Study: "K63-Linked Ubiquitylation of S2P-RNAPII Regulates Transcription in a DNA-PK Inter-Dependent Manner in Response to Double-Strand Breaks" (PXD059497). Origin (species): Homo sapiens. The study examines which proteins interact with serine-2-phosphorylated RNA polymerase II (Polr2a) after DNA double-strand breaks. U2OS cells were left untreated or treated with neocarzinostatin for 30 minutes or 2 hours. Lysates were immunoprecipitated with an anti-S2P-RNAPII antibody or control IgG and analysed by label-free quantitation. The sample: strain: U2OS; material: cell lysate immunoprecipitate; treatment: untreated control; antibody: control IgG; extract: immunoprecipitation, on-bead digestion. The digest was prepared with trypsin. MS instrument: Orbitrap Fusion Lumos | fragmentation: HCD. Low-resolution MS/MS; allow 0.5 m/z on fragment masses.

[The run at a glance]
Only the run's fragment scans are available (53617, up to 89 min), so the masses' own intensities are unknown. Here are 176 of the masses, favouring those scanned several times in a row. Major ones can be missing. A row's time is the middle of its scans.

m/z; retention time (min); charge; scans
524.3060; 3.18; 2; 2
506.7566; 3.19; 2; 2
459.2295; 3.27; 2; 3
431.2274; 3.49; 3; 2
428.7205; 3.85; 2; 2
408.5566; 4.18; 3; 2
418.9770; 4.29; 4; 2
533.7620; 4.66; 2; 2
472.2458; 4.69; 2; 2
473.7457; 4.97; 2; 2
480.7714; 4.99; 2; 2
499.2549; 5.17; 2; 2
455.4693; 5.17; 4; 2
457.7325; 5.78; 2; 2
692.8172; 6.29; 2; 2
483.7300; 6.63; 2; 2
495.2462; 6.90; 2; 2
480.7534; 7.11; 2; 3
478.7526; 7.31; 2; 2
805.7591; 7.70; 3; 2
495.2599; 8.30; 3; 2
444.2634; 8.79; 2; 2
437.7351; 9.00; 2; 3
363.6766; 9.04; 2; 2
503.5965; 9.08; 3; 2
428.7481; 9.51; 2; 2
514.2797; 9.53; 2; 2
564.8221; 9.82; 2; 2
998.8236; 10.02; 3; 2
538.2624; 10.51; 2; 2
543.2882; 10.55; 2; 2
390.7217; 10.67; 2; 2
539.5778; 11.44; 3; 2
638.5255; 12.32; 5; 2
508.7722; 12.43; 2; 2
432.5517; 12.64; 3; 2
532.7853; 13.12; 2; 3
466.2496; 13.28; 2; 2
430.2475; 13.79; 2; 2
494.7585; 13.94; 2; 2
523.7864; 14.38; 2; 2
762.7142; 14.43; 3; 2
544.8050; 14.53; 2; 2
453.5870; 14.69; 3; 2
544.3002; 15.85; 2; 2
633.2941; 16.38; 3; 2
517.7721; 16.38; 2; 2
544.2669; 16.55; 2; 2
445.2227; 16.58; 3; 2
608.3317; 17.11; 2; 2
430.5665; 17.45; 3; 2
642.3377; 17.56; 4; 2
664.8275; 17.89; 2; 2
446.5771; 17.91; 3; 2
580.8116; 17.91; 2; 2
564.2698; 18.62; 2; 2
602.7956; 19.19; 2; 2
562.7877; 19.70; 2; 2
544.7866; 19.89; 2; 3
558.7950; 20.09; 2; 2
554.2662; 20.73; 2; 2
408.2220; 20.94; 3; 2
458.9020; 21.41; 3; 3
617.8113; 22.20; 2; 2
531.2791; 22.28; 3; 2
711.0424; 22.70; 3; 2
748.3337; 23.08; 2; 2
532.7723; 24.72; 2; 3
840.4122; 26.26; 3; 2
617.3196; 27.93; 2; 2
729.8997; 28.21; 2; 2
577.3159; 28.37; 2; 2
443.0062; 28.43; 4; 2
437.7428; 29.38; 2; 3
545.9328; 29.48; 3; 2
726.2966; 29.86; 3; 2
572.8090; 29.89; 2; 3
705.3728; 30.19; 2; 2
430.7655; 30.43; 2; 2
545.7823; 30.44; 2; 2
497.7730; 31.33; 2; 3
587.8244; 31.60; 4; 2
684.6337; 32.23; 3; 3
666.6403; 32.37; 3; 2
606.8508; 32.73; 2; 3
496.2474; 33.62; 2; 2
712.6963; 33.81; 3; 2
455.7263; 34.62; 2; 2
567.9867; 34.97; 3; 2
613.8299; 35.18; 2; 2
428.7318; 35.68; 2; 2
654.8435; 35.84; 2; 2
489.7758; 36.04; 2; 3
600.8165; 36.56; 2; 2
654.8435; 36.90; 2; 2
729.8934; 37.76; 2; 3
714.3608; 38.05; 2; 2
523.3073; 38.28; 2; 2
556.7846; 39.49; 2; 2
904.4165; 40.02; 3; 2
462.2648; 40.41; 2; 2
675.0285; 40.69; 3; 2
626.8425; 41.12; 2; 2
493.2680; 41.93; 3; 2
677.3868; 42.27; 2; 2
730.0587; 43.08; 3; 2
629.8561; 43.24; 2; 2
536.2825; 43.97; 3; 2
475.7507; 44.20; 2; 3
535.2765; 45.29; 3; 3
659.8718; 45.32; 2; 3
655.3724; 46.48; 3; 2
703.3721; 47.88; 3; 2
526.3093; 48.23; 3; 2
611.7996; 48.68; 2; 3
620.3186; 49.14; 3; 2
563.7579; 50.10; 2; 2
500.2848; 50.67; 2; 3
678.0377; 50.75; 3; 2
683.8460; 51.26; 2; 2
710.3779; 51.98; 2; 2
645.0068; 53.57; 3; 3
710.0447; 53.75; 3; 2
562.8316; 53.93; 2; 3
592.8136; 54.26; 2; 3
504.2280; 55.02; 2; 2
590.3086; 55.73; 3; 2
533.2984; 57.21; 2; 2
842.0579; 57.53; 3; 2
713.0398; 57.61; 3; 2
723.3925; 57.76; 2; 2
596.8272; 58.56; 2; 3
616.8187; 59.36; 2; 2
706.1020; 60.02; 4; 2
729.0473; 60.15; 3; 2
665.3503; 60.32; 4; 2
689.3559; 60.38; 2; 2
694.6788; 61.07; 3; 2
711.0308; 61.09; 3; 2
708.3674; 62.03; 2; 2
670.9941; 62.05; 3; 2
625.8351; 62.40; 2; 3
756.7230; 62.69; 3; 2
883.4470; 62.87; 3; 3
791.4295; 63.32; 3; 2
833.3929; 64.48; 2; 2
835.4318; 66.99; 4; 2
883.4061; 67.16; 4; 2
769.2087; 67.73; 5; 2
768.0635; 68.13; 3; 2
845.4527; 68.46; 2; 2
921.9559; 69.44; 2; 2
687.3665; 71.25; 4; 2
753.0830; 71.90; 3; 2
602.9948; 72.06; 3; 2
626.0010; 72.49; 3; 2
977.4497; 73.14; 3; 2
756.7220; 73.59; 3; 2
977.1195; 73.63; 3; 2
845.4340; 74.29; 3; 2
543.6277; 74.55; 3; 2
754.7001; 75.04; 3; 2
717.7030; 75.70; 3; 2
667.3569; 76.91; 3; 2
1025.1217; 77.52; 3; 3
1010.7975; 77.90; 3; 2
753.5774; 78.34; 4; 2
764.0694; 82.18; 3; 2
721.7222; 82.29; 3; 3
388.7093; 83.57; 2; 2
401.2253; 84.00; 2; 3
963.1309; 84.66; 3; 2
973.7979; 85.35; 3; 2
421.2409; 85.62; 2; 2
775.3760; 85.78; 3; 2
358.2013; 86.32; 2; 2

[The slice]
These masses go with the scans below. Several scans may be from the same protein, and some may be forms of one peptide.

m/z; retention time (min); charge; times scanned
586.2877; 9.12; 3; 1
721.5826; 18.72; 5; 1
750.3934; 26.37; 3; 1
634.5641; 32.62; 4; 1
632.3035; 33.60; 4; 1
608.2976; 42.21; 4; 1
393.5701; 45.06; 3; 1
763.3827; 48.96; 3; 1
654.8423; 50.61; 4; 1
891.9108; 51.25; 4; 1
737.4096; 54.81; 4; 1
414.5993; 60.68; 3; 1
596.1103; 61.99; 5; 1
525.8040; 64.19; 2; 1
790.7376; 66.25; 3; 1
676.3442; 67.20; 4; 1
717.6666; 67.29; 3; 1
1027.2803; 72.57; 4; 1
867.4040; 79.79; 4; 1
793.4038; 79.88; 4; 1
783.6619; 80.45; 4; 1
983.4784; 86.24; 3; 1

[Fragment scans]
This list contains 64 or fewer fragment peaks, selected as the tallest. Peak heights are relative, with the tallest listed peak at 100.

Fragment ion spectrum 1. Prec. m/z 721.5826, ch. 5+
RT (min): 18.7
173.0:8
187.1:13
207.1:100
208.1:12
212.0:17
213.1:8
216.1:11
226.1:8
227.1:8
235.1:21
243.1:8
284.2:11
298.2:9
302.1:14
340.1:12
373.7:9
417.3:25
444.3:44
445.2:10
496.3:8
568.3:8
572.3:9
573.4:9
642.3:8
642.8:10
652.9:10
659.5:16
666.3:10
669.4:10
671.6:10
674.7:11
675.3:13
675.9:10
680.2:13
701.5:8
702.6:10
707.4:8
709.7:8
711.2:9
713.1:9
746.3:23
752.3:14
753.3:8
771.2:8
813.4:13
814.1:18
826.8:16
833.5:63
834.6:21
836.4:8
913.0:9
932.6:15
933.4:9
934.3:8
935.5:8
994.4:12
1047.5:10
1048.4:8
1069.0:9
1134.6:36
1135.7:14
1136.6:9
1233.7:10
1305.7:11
Fragment matches: 444.3 y4, 572.3 y5, 659.5 y6, 746.3 y7, 373.7 y7^2+, 833.5 y8, 417.3 y8^2+, 932.6 y9, 1047.5 y10, 1134.6 y11, 1233.7 y12, 652.9 y13^2+, 235.1 b2, 642.3 y6-17, 207.1 a2, 445.2 y4 iso1, 834.6 y8 iso1, 933.4 y9 iso1, 1048.4 y10 iso1, 1135.7 y11 iso1
Possible sequences:
#1 AYPNKGVGQANKPDETSKTSILAVSDVSSSKPSIK, probable, 90%
From: Zinc finger protein 638 (ZNF638, Q14966)

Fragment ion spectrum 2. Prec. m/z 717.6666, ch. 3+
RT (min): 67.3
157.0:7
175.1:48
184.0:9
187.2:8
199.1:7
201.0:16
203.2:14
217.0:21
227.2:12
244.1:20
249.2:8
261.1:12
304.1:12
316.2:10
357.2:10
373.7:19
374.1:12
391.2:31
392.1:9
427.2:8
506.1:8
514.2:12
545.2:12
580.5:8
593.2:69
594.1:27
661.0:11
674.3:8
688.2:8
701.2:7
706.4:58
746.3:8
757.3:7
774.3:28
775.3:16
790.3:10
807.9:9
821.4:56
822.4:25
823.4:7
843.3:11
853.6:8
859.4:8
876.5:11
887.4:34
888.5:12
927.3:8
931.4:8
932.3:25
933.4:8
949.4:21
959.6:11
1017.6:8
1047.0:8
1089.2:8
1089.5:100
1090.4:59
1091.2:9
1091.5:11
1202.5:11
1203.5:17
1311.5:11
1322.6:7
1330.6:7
Fragment matches: 175.1 y1, 304.1 y2, 391.2 y3, 506.1 y4, 593.2 y5, 706.4 y6, 821.4 y7, 949.4 y8, 674.3 y17^3+, 261.1 b2, 774.3 b6, 887.4 b7, 1089.5 b9, 545.2 b9^2+, 1202.5 b10, 1330.6 b11, 157.0 y1-18, 374.1 y3-17, 931.4 y8-18, 932.3 y8-17, 580.5 y10-18^2+, 757.3 b6-17, 859.4 a7, 746.3 a6 or y13^2+, 392.1 y3 iso1, 594.1 y5 iso1, 775.3 b6 iso1, 822.4 y7 iso1, 888.5 b7 iso1, 933.4 y8-17 iso1, 1090.4 b9 iso1
Possible sequences:
#1 MEERDLLSDLQDISDSER, secure, 99%
From: Cyclin-dependent kinase 11A (CDK11A, Q9UQ88) (or a close relative)

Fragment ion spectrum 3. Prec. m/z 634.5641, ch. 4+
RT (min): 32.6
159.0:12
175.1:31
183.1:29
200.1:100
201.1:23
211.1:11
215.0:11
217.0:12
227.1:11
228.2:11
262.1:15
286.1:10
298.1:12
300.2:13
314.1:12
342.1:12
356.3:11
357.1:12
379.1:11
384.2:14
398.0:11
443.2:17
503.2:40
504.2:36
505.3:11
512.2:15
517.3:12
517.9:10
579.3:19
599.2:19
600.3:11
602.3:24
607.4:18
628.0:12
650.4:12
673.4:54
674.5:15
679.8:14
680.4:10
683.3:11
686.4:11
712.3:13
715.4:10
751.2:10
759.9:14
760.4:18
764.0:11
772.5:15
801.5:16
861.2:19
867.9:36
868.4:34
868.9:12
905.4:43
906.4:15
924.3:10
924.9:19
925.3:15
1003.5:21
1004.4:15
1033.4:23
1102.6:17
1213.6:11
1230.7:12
Fragment matches: 175.1 y1, 503.2 y4, 602.3 y5, 673.4 y6, 801.5 y7, 1003.5 y9, 1102.6 y10, 1230.7 y11, 679.8 y12^2+, 760.4 y13^2+, 924.3 y16^2+, 357.1 b3, 1213.6 y11-17, 211.1 b2-17, 200.1 a2, 867.9 y15^2+ or b15^2+, 674.5 y6 iso1, 1004.4 y9 iso1
Possible sequences:
#1 NLEDDTLSEC[+57.0215]KQVSDKAVSLQR, secure, 99%
From: Zinc finger protein 638 (ZNF638, Q14966)

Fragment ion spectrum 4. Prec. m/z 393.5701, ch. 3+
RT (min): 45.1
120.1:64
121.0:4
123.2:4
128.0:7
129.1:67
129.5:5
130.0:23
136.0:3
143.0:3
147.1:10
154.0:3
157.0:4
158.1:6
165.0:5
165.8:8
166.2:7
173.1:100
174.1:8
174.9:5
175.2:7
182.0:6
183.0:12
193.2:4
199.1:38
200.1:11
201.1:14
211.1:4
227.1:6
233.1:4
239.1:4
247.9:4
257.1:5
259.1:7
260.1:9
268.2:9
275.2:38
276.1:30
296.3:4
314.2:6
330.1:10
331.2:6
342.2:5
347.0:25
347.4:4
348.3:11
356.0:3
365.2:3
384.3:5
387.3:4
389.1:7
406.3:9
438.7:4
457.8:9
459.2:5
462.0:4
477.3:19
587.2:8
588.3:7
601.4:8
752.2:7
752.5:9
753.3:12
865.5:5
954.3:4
Fragment matches: 147.1 y1, 275.2 y2, 406.3 y3, 477.3 y4, 752.5 y6, 865.5 y7, 227.1 b2, 314.2 b3, 129.1 y1-18, 257.1 y2-18, 459.2 y4-18, 199.1 a2, 120.1 immonium F
Possible sequences:
#1 LISLFQAMKK, probable, 95%
From: Plectin (PLEC, Q15149)

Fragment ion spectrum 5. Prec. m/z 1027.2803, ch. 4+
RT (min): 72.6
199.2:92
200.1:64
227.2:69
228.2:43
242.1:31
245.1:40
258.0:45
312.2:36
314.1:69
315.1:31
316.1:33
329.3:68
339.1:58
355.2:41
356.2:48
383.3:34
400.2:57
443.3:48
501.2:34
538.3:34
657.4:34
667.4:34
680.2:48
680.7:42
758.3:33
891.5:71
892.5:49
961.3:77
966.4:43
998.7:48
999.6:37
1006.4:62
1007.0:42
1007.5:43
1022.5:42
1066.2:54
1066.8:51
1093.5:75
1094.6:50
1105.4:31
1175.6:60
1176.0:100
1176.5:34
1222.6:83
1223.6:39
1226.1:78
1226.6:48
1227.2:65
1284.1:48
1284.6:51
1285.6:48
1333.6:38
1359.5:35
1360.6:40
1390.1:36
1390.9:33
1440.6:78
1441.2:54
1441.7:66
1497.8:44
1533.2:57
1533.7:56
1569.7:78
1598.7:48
Fragment matches: 400.2 y3, 501.2 y4, 657.4 y6, 891.5 y8, 1006.4 y9, 1093.5 y10, 1222.6 y11, 1359.5 y12, 1569.7 y14, 1007.0 y19^2+, 1176.0 y22^2+, 1226.6 y23^2+, 1284.6 y24^2+, 1333.6 y25^2+, 1390.9 y26^2+, 1441.2 y27^2+, 961.3 y27^3+, 1497.8 y28^2+, 1533.2 y29^2+, 1598.7 y30^2+, 227.2 b2, 355.2 b3, 1440.6 b13, 199.2 a2, 892.5 y8 iso1, 1094.6 y10 iso1, 1223.6 y11 iso1
Possible sequences:
#1 ILQEAQNLMALTNVDTPLKGGLN[+0.9840]TPLHESDFSGVTPQR, favoured, 80%
#2 ILQEAQNLMALTNVDTPLKGGLNTPLHESDFSGVTPQR as its M+1 isotope, outside chance, 5%
From: Cell division cycle 5-like protein (CDC5L, Q99459)

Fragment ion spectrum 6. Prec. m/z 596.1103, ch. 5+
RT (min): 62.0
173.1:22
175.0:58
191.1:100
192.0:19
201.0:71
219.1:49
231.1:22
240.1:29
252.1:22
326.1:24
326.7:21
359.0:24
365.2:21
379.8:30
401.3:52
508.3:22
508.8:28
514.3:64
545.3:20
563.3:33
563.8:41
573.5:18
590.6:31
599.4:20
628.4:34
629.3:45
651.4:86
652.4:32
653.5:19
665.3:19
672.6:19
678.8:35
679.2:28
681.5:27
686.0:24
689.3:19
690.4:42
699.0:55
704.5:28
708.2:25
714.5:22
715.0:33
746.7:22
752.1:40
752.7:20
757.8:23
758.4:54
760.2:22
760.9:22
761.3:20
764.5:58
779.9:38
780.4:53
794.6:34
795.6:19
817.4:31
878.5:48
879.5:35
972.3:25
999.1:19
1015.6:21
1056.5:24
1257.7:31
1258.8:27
Fragment matches: 175.0 y1, 401.3 y3, 514.3 y4, 651.4 y5, 326.1 y5^2+, 764.5 y6, 878.5 y7, 1015.6 y8, 508.3 y8^2+, 1257.7 y10, 760.2 y12^2+, 817.4 y13^2+, 545.3 y13^3+, 1056.5 y17^2+, 704.5 y17^3+, 757.8 y18^3+, 219.1 b2, 191.1 a2, 201.0 b2-18 or y3^2+, 629.3 y15^3+ or y10^2+, 652.4 y5 iso1, 1258.8 y10 iso1
Possible sequences:
#1 FATEKQC[+57.0215]PEDHLYVLEHNLHLLIR as its M+1 isotope, secure, 99%
From: Mediator of RNA polymerase II transcription subunit 17 (MED17, Q9NVC6)

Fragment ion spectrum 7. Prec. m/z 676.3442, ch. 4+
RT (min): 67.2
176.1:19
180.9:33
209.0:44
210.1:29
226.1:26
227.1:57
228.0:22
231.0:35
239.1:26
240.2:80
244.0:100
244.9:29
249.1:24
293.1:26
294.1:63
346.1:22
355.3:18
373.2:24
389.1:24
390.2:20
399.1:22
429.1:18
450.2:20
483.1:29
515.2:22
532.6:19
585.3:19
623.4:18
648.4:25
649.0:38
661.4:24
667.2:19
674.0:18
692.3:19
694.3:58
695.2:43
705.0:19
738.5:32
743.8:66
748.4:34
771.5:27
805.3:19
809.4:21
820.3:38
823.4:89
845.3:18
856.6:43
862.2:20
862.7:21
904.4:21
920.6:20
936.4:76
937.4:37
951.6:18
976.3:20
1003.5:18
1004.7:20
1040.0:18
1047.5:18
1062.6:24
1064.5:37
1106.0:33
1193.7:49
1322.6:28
Fragment matches: 294.1 y2, 623.4 y5, 694.3 y6, 823.4 y7, 936.4 y8, 1064.5 y9, 1193.7 y10, 1322.6 y11, 743.8 y12^2+, 856.6 y14^2+, 920.6 y15^2+, 1106.0 y18^2+, 771.5 y19^3+, 244.0 b2, 820.3 b13^2+, 389.1 y3-18, 805.3 y7-18, 1047.5 y9-17, 226.1 b2-18, 845.3 b7-18, 937.4 y8 iso1
Possible sequences:
#1 DQFTDQQKLIYEEKLEASELFK, secure, 99%
From: Unconventional myosin-Ib (MYO1B, O43795)

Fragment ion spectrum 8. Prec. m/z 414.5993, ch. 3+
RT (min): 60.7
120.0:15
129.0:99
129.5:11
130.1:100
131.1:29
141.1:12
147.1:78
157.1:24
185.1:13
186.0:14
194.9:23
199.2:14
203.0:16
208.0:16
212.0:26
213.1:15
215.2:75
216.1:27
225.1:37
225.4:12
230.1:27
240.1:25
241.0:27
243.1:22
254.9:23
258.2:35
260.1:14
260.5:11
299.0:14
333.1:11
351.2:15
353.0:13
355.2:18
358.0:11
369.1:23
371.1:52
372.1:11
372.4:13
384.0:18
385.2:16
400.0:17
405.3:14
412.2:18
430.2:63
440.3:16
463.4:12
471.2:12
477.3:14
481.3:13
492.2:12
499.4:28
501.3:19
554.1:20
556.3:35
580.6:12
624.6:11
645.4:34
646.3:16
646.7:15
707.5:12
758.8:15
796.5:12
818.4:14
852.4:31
Fragment matches: 147.1 y1, 260.1 y2, 501.3 y4, 258.2 b2, 129.5 b2^2+, 186.0 b3^2+, 129.0 y1-18, 240.1 b2-18, 230.1 a2, 371.1 b3 or b6^2+
Possible sequences:
#1 EKLLQEKLLK, probable, 90%
From: FERM domain-containing protein 4B (FRMD4B, Q9Y2L6)

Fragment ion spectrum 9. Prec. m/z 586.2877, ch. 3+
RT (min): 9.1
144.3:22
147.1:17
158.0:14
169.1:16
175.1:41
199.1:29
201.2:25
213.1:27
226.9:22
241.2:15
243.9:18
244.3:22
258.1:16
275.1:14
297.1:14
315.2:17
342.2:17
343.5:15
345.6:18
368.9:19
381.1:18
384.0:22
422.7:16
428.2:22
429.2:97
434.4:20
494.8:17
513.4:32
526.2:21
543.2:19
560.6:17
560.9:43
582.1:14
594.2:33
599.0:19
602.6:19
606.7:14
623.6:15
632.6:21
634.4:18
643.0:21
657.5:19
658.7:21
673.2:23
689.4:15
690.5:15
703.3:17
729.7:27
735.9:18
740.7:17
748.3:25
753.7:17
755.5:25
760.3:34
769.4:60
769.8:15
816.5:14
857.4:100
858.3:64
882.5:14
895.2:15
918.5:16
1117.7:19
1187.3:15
Fragment matches: 175.1 y1, 689.4 y6, 760.3 y7, 857.4 y8, 429.2 y8^2+, 494.8 y9^2+, 315.2 b3, 428.2 b4, 543.2 b5, 769.4 b7, 297.1 b3-18, 158.0 y1-17 or b3^2+, 858.3 y8 iso1
Possible sequences:
#1 KADLDPEMPAEGKAER, secure, 99%
From: Protein FAM83D (FAM83D, Q9H4H8)

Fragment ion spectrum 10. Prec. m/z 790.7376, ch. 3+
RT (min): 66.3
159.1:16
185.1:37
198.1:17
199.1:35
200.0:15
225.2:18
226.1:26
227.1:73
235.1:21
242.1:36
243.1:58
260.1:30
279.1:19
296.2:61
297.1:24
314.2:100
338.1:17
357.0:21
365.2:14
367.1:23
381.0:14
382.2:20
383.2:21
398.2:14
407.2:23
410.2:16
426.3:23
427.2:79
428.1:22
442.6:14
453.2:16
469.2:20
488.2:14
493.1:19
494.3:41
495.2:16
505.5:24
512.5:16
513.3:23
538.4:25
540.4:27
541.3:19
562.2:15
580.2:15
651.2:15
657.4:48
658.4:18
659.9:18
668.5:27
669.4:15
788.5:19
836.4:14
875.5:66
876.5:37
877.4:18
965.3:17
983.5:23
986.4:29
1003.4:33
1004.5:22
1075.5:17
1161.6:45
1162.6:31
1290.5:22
Fragment matches: 260.1 y2, 407.2 y3, 494.3 y4, 657.4 y5, 788.5 y6, 875.5 y7, 1003.4 y8, 1161.6 y10, 1290.5 y11, 243.1 b2, 314.2 b3, 427.2 b4, 540.4 b5, 668.5 b6, 983.5 b9, 242.1 y2-18, 225.2 b2-18, 226.1 b2-17, 296.2 b3-18, 410.2 b4-17, 428.1 b4 iso1, 495.2 y4 iso1, 658.4 y5 iso1, 669.4 b6 iso1, 876.5 y7 iso1, 1004.5 y8 iso1, 1162.6 y10 iso1
Possible sequences:
#1 NKAILQLDSPESAQSMYSFLK, secure, 99%
From: Zinc finger protein 638 (ZNF638, Q14966)

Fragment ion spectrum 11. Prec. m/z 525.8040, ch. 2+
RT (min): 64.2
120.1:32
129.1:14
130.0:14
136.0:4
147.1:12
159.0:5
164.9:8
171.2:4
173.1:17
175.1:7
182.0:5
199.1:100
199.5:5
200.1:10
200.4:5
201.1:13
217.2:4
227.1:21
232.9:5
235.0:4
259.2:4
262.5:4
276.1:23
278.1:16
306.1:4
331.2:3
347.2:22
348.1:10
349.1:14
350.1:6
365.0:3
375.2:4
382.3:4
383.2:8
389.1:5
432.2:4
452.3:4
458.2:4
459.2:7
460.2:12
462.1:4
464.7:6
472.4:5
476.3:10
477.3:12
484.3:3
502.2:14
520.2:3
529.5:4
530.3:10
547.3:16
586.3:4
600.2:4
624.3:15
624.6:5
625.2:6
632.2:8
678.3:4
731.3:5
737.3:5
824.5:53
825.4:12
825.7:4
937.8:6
Against scan 4, this peptide measures about 128.10 Da lighter. The peaks in common include scan 4's b2 and y1. Shifted by that mass: scan 4's y3 to 278.1 (y2 here), y4 to 349.1 (y3 here), y6 to 624.3 (y5 here), y7 to 737.3 (y6 here).
Fragment matches: 147.1 y1, 278.1 y2, 349.1 y3, 477.3 y4, 624.3 y5, 737.3 y6, 824.5 y7, 227.1 b2, 129.1 y1-18, 459.2 y4-18, 199.1 a2, 460.2 y4-17 or y8-18^2+, 120.1 immonium F, 825.4 y7 iso1
Possible sequences:
#1 LISLFQAMK, secure, 99%
From: Plectin (PLEC, Q15149)

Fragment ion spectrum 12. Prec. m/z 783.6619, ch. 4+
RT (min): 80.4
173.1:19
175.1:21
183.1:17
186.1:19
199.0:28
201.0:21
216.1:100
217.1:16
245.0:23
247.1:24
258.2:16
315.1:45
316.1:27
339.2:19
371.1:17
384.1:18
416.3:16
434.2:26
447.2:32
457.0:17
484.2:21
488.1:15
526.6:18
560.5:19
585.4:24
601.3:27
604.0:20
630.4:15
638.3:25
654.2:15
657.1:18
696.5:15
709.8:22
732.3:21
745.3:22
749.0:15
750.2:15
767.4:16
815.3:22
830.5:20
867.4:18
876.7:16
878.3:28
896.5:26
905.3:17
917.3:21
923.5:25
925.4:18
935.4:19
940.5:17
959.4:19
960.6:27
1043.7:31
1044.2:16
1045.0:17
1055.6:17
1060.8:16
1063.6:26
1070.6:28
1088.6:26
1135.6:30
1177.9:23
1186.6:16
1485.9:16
Fragment matches: 630.4 y5, 830.5 y7, 959.4 y8, 1088.6 y9, 601.3 y10^2+, 923.5 y16^2+, 1043.7 y18^2+, 1135.6 y20^2+, 1186.6 y21^2+, 896.5 y24^3+, 216.1 b2, 315.1 b3, 484.2 y4-18, 1070.6 y9-18, 199.0 b2-17, 815.3 b15^2+ or y22^3+
Possible sequences:
#1 SQVMDEATALQLREGLTSIEEVTKNLQK, secure, 99%
From: Plectin (PLEC, Q15149)

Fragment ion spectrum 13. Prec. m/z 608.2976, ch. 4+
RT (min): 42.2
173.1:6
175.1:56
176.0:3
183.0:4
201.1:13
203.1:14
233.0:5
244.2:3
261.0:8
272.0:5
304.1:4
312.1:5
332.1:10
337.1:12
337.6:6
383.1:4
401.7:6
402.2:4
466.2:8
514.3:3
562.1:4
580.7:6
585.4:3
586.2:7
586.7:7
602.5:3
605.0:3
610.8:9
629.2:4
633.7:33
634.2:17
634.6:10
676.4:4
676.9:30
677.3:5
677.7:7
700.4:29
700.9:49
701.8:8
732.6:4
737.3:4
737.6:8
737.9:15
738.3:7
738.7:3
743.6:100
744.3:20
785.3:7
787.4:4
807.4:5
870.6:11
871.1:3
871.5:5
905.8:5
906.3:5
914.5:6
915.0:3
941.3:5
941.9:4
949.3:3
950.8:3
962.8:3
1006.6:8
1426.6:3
Fragment matches: 175.1 y1, 337.1 y6^2+, 401.7 y7^2+, 466.2 y8^2+, 633.7 y17^3+, 700.4 y19^3+, 743.6 y20^3+, 203.1 b2, 332.1 b3, 629.2 b12^2+, 676.9 b13-18^2+ or y18^3+, 870.6 b16-18^2+ or y15-17^2+
Possible sequences:
#1 AMEAEAAGLREQLEEEAAARER, secure, 99%
From: Myosin-14 (MYH14, Q7Z406)

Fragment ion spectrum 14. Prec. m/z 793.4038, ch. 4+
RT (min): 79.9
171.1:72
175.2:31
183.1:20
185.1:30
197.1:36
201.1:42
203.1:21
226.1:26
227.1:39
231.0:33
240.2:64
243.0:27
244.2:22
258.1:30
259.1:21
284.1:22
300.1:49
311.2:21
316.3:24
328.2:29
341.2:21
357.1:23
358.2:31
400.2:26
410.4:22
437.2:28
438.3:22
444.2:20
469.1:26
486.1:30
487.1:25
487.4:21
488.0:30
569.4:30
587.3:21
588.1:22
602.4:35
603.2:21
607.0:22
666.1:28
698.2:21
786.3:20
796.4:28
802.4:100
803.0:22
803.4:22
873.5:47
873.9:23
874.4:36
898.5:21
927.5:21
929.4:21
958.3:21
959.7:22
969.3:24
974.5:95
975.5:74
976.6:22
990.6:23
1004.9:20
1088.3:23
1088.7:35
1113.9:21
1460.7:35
Fragment matches: 175.2 y1, 487.4 y4, 602.4 y5, 802.4 y7, 873.5 y8, 437.2 y8^2+, 974.5 y9, 488.0 y9^2+, 1460.7 y13, 171.1 b2, 300.1 b3, 400.2 a4 or b8^2+, 975.5 y9 iso1
Possible sequences:
#1 VAEQAANDLRAQVTELEDELTAAEDAKLR as its M+1 isotope, probable, 85%
From: Myosin-14 (MYH14, Q7Z406)

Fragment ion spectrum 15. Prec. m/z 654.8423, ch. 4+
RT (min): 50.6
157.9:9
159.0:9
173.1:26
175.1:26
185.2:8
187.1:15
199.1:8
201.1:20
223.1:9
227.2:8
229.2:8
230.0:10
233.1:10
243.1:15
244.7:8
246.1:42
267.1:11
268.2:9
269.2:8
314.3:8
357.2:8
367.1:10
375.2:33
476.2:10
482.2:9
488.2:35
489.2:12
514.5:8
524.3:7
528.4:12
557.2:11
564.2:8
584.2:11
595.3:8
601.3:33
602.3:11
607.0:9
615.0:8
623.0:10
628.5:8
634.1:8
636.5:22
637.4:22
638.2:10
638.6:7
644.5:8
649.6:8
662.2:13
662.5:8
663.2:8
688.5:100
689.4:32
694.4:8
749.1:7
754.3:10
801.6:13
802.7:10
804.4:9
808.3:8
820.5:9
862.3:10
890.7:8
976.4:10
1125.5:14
Fragment matches: 175.1 y1, 246.1 y2, 375.2 y3, 488.2 y4, 244.7 y4^2+, 601.3 y5, 688.5 y6, 694.4 y12^2+, 201.1 b2, 357.2 y3-18, 173.1 a2, 804.4 a7, 489.2 y4 iso1, 602.3 y5 iso1, 689.4 y6 iso1
Possible sequences:
#1 VTKEMNEFIHKEQNSLSLLEAR, secure, 99%
From: Arginine/serine-rich protein PNISR (PNISR, Q8TF01)

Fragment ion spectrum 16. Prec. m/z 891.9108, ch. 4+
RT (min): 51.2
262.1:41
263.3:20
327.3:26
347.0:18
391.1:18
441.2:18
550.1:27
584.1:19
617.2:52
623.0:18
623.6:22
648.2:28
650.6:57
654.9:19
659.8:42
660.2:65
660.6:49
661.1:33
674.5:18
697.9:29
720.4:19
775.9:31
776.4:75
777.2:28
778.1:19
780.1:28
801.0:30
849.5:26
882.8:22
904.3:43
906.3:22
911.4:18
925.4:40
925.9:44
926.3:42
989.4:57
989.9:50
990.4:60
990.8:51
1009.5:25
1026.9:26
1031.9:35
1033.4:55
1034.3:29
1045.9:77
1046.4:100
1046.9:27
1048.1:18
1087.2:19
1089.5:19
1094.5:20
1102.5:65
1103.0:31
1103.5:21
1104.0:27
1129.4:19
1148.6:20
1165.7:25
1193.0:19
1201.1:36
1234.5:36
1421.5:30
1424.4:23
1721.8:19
Fragment matches: 262.1 y2, 391.1 y3, 648.2 y5, 776.4 y7, 904.3 y8, 1033.4 y9, 1421.5 b12, 780.1 b13^2+, 1721.8 b14, 925.4 b15^2+, 989.4 b16^2+, 660.2 b16^3+, 1046.4 b17^2+, 697.9 b17^3+, 1102.5 b18^2+, 1129.4 y10-17, 849.5 y15-18^2+, 1201.1 b20-18^2+, 1009.5 a9, 617.2 y11^2+ or b15^3+, 777.2 y7 iso1, 1034.3 y9 iso1
Possible sequences:
#1 LMAEREYGSC[+57.0215]SHHYQQLLQSLEQGAQEESR, probable, 90%
From: Plectin (PLEC, Q15149)

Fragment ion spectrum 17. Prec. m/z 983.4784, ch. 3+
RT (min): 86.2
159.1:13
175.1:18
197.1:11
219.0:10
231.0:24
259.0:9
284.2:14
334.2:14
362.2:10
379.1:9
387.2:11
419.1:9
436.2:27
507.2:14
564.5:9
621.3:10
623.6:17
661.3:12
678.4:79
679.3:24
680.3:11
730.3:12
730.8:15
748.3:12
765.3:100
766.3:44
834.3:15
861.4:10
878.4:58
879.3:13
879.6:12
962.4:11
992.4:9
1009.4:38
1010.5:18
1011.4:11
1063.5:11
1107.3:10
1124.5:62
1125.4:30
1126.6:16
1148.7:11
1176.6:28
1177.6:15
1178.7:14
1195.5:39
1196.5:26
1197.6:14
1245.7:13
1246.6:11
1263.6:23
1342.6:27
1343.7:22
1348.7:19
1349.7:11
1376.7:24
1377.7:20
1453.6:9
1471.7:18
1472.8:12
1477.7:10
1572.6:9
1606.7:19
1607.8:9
Fragment matches: 175.1 y1, 379.1 y3, 436.2 y4, 507.2 y5, 621.3 y6, 765.3 y8, 878.4 y9, 1009.4 y10, 1124.5 y11, 1195.5 y12, 1342.6 y13, 1471.7 y14, 1572.6 y15, 159.1 b2, 387.2 b4, 834.3 b7, 962.4 b9, 1063.5 b10, 1176.6 b11, 1263.6 b12, 1376.7 b13, 1477.7 b14, 1606.7 b15, 748.3 y8-17, 861.4 y9-17, 1453.6 y14-18, 1245.7 b12-18, 1348.7 a13, 661.3 b6-17 or y7-17, 678.4 y7 or b6, 766.3 y8 iso1, 879.3 y9 iso1, 1010.5 y10 iso1, 1125.4 y11 iso1, 1196.5 y12 iso1, 1343.7 y13 iso1, 1377.7 b13 iso1, 1472.8 y14 iso1, 1607.8 b15 iso1
Possible sequences:
#1 SALDQYRAGTLSITEFADMLSGNAGGFR, secure, 99%
From: Plectin (PLEC, Q15149)

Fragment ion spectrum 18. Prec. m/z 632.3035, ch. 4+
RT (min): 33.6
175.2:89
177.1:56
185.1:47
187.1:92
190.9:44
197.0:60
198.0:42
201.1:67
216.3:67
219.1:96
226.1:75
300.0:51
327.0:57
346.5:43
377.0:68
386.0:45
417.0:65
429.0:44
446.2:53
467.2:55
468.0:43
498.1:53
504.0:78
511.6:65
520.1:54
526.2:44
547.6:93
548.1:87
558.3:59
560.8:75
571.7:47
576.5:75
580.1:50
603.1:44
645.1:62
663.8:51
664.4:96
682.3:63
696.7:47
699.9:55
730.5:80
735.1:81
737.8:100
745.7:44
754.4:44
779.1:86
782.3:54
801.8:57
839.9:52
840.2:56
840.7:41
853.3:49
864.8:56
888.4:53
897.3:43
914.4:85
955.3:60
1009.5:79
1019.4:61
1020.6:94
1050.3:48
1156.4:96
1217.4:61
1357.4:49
Fragment matches: 1019.4 y10, 1156.4 y11, 663.8 y13^2+, 737.8 y14^2+, 839.9 y16^2+, 897.3 y17^2+, 187.1 b2, 754.4 b14^2+
Possible sequences:
#1 VSMSSQNDGFFAVHLKEGSEAASK, probable, 90%
From: Unconventional myosin-Ib (MYO1B, O43795)

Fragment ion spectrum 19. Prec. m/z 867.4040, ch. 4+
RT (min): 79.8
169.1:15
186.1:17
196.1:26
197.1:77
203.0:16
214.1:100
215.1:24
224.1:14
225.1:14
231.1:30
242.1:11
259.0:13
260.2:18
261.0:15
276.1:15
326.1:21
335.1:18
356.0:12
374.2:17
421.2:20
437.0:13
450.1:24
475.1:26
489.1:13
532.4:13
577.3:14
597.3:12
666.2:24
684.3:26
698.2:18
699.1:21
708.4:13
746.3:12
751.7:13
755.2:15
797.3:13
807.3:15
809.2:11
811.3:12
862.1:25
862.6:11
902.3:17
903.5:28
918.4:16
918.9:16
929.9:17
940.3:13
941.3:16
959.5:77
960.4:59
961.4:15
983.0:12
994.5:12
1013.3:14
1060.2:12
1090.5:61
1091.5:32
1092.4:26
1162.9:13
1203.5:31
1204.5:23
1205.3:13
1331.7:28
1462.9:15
Fragment matches: 335.1 y3, 450.1 y4, 597.3 y5, 684.3 y6, 755.2 y7, 902.3 y8, 959.5 y9, 1090.5 y10, 1203.5 y11, 1331.7 y12, 797.3 y14^2+, 862.1 y15^2+, 918.4 y16^2+, 983.0 y17^2+, 1162.9 y20^2+, 242.1 b2, 231.1 y2-17, 224.1 b2-18, 225.1 b2-17, 326.1 b3-17, 698.2 b6-18, 811.3 b7-18, 940.3 b8-18, 214.1 a2, 666.2 y6-18 or y12^2+, 960.4 y9 iso1, 1091.5 y10 iso1, 1204.5 y11 iso1
Possible sequences:
#1 QITEEDLEGKTEEEIEMMKLMGFASFDSTK, secure, 99%
From: U4/U6.U5 small nuclear ribonucleoprotein 27 kDa protein (SNRNP27, Q8WVK2)

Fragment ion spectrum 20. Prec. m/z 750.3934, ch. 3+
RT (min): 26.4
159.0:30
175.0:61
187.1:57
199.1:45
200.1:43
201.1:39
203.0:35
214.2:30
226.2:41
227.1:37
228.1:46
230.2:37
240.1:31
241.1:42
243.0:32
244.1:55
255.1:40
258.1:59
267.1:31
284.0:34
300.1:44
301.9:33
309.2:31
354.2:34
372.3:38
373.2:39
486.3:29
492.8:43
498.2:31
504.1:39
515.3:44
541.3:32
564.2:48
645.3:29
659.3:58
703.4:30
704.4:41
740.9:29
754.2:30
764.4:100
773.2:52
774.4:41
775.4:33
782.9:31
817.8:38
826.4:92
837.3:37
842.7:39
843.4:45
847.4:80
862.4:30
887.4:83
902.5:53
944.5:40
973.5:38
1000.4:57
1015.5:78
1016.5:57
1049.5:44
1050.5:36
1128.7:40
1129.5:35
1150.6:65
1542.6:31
Fragment matches: 504.1 y5, 703.4 y7, 1049.5 y11, 1150.6 y12, 498.2 y15^3+, 187.1 b2, 373.2 b4, 659.3 b7, 887.4 b9, 1000.4 b10, 486.3 y5-18, 284.0 b3-18, 159.0 a2, 1050.5 y11 iso1
Possible sequences:
#1 DADASKAVEIVTSTSAAKTGQAK, secure, 99%
From: Zinc finger protein 638 (ZNF638, Q14966)

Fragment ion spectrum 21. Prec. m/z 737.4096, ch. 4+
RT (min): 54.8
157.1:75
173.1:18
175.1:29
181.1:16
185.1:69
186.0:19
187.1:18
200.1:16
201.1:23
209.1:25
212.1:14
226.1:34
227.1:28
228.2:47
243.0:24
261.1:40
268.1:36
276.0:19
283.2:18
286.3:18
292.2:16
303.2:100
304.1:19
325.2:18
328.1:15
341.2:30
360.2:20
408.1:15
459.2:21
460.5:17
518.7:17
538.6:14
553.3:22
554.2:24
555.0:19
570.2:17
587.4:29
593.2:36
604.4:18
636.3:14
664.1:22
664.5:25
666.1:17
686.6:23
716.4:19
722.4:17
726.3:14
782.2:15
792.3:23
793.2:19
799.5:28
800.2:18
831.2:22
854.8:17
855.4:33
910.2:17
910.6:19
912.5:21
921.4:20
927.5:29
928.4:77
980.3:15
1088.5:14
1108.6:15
Fragment matches: 261.1 y2, 360.2 y3, 459.2 y4, 587.4 y5, 799.5 y7, 912.5 y8, 854.8 y22^3+, 185.1 b2, 286.3 b3, 593.2 b6, 722.4 b7, 1108.6 b10, 268.1 b3-18, 157.1 a2
Possible sequences:
#1 ALTVAHELLC[+57.0215]NKPEEEKALLVQVVNK as its M+1 isotope, secure, 99%
From: CCAAT/enhancer-binding protein zeta (CEBPZ, Q03701)

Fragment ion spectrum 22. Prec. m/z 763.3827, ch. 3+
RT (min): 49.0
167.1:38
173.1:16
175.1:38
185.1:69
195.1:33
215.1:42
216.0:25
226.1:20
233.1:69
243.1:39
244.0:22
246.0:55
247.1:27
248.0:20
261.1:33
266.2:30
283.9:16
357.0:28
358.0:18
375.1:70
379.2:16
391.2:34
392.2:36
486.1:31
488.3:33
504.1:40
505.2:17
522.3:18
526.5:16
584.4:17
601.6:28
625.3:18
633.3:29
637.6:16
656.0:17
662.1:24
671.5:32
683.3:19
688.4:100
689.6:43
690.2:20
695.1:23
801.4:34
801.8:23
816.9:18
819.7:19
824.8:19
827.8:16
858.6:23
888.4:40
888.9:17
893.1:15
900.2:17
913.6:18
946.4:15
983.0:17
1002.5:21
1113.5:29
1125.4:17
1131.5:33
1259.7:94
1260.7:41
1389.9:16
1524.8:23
Compared with scan 15, this peptide measures about 328.21 Da lighter. Recurring here: that scan's y1, y2, y4 and y6.
Fragment matches: 175.1 y1, 246.0 y2, 488.3 y4, 688.4 y6, 801.4 y7, 888.4 y8, 1002.5 y9, 1259.7 y11, 1524.8 y13, 819.7 y14^2+, 893.1 y15^2+, 261.1 b2, 504.1 b4, 1113.5 y10-17, 486.1 b4-18, 233.1 a2, 357.0 b3-18 or y3-18, 375.1 y3 or b3, 505.2 b4 iso1, 689.6 y6 iso1, 1260.7 y11 iso1
Possible sequences:
#1 EMNEFIHKEQNSLSLLEAR, secure, 99%
From: Arginine/serine-rich protein PNISR (PNISR, Q8TF01)

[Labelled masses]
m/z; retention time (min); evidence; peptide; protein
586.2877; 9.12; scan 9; KADLDPEMPAEGKAER; FAM83D
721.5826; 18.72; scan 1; AYPNKGVGQANKPDETSKTSILAVSDVSSSKPSIK; ZNF638
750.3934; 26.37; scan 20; DADASKAVEIVTSTSAAKTGQAK; ZNF638
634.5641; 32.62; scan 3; NLEDDTLSEC[+57.0215]KQVSDKAVSLQR; ZNF638
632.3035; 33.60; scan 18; VSMSSQNDGFFAVHLKEGSEAASK; MYO1B
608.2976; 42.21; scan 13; AMEAEAAGLREQLEEEAAARER; MYH14
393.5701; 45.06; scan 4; LISLFQAMKK; PLEC
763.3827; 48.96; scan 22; EMNEFIHKEQNSLSLLEAR; PNISR
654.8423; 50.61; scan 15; VTKEMNEFIHKEQNSLSLLEAR; PNISR
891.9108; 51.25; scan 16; LMAEREYGSC[+57.0215]SHHYQQLLQSLEQGAQEESR; PLEC
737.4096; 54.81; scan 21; ALTVAHELLC[+57.0215]NKPEEEKALLVQVVNK as its M+1 isotope; CEBPZ
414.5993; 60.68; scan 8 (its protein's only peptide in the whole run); EKLLQEKLLK; FRMD4B (rests on one peptide)
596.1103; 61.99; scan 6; FATEKQC[+57.0215]PEDHLYVLEHNLHLLIR as its M+1 isotope; MED17
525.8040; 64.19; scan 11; LISLFQAMK; PLEC
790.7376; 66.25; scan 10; NKAILQLDSPESAQSMYSFLK; ZNF638
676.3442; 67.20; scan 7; DQFTDQQKLIYEEKLEASELFK; MYO1B
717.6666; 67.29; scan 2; MEERDLLSDLQDISDSER; CDK11A (or a close relative)
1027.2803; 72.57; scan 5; ILQEAQNLMALTNVDTPLKGGLN[+0.9840]TPLHESDFSGVTPQR (modification uncertain); CDC5L
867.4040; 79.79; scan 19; QITEEDLEGKTEEEIEMMKLMGFASFDSTK; SNRNP27
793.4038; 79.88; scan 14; VAEQAANDLRAQVTELEDELTAAEDAKLR as its M+1 isotope; MYH14
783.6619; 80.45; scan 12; SQVMDEATALQLREGLTSIEEVTKNLQK; PLEC
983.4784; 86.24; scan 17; SALDQYRAGTLSITEFADMLSGNAGGFR; PLEC

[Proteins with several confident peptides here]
- Scans 1, 3, 10 and 20: 4 peptides of Zinc finger protein 638 (ZNF638, Q14966). These scans cover residues 643-664, 777-799, 1044-1064 and 1361-1395 of its 1978 residues.
- Scans 4, 11, 12, 16 and 17: 5 peptides of Plectin (PLEC, Q15149). These scans cover residues 1089-1118, 4037-4064, 4159-4168 and 4354-4381 of its 4684 residues.
- Scans 7 and 18: 2 peptides of Unconventional myosin-Ib (MYO1B, O43795). These scans cover residues 928-949 and 1037-1060 of its 1136 residues.
- Scans 13 and 14: 2 peptides of Myosin-14 (MYH14, Q7Z406). These scans cover residues 1357-1378 and 1553-1581 of its 1995 residues.
- Scans 15 and 22: 2 peptides of Arginine/serine-rich protein PNISR (PNISR, Q8TF01). These scans cover residues 451-472 of its 805 residues.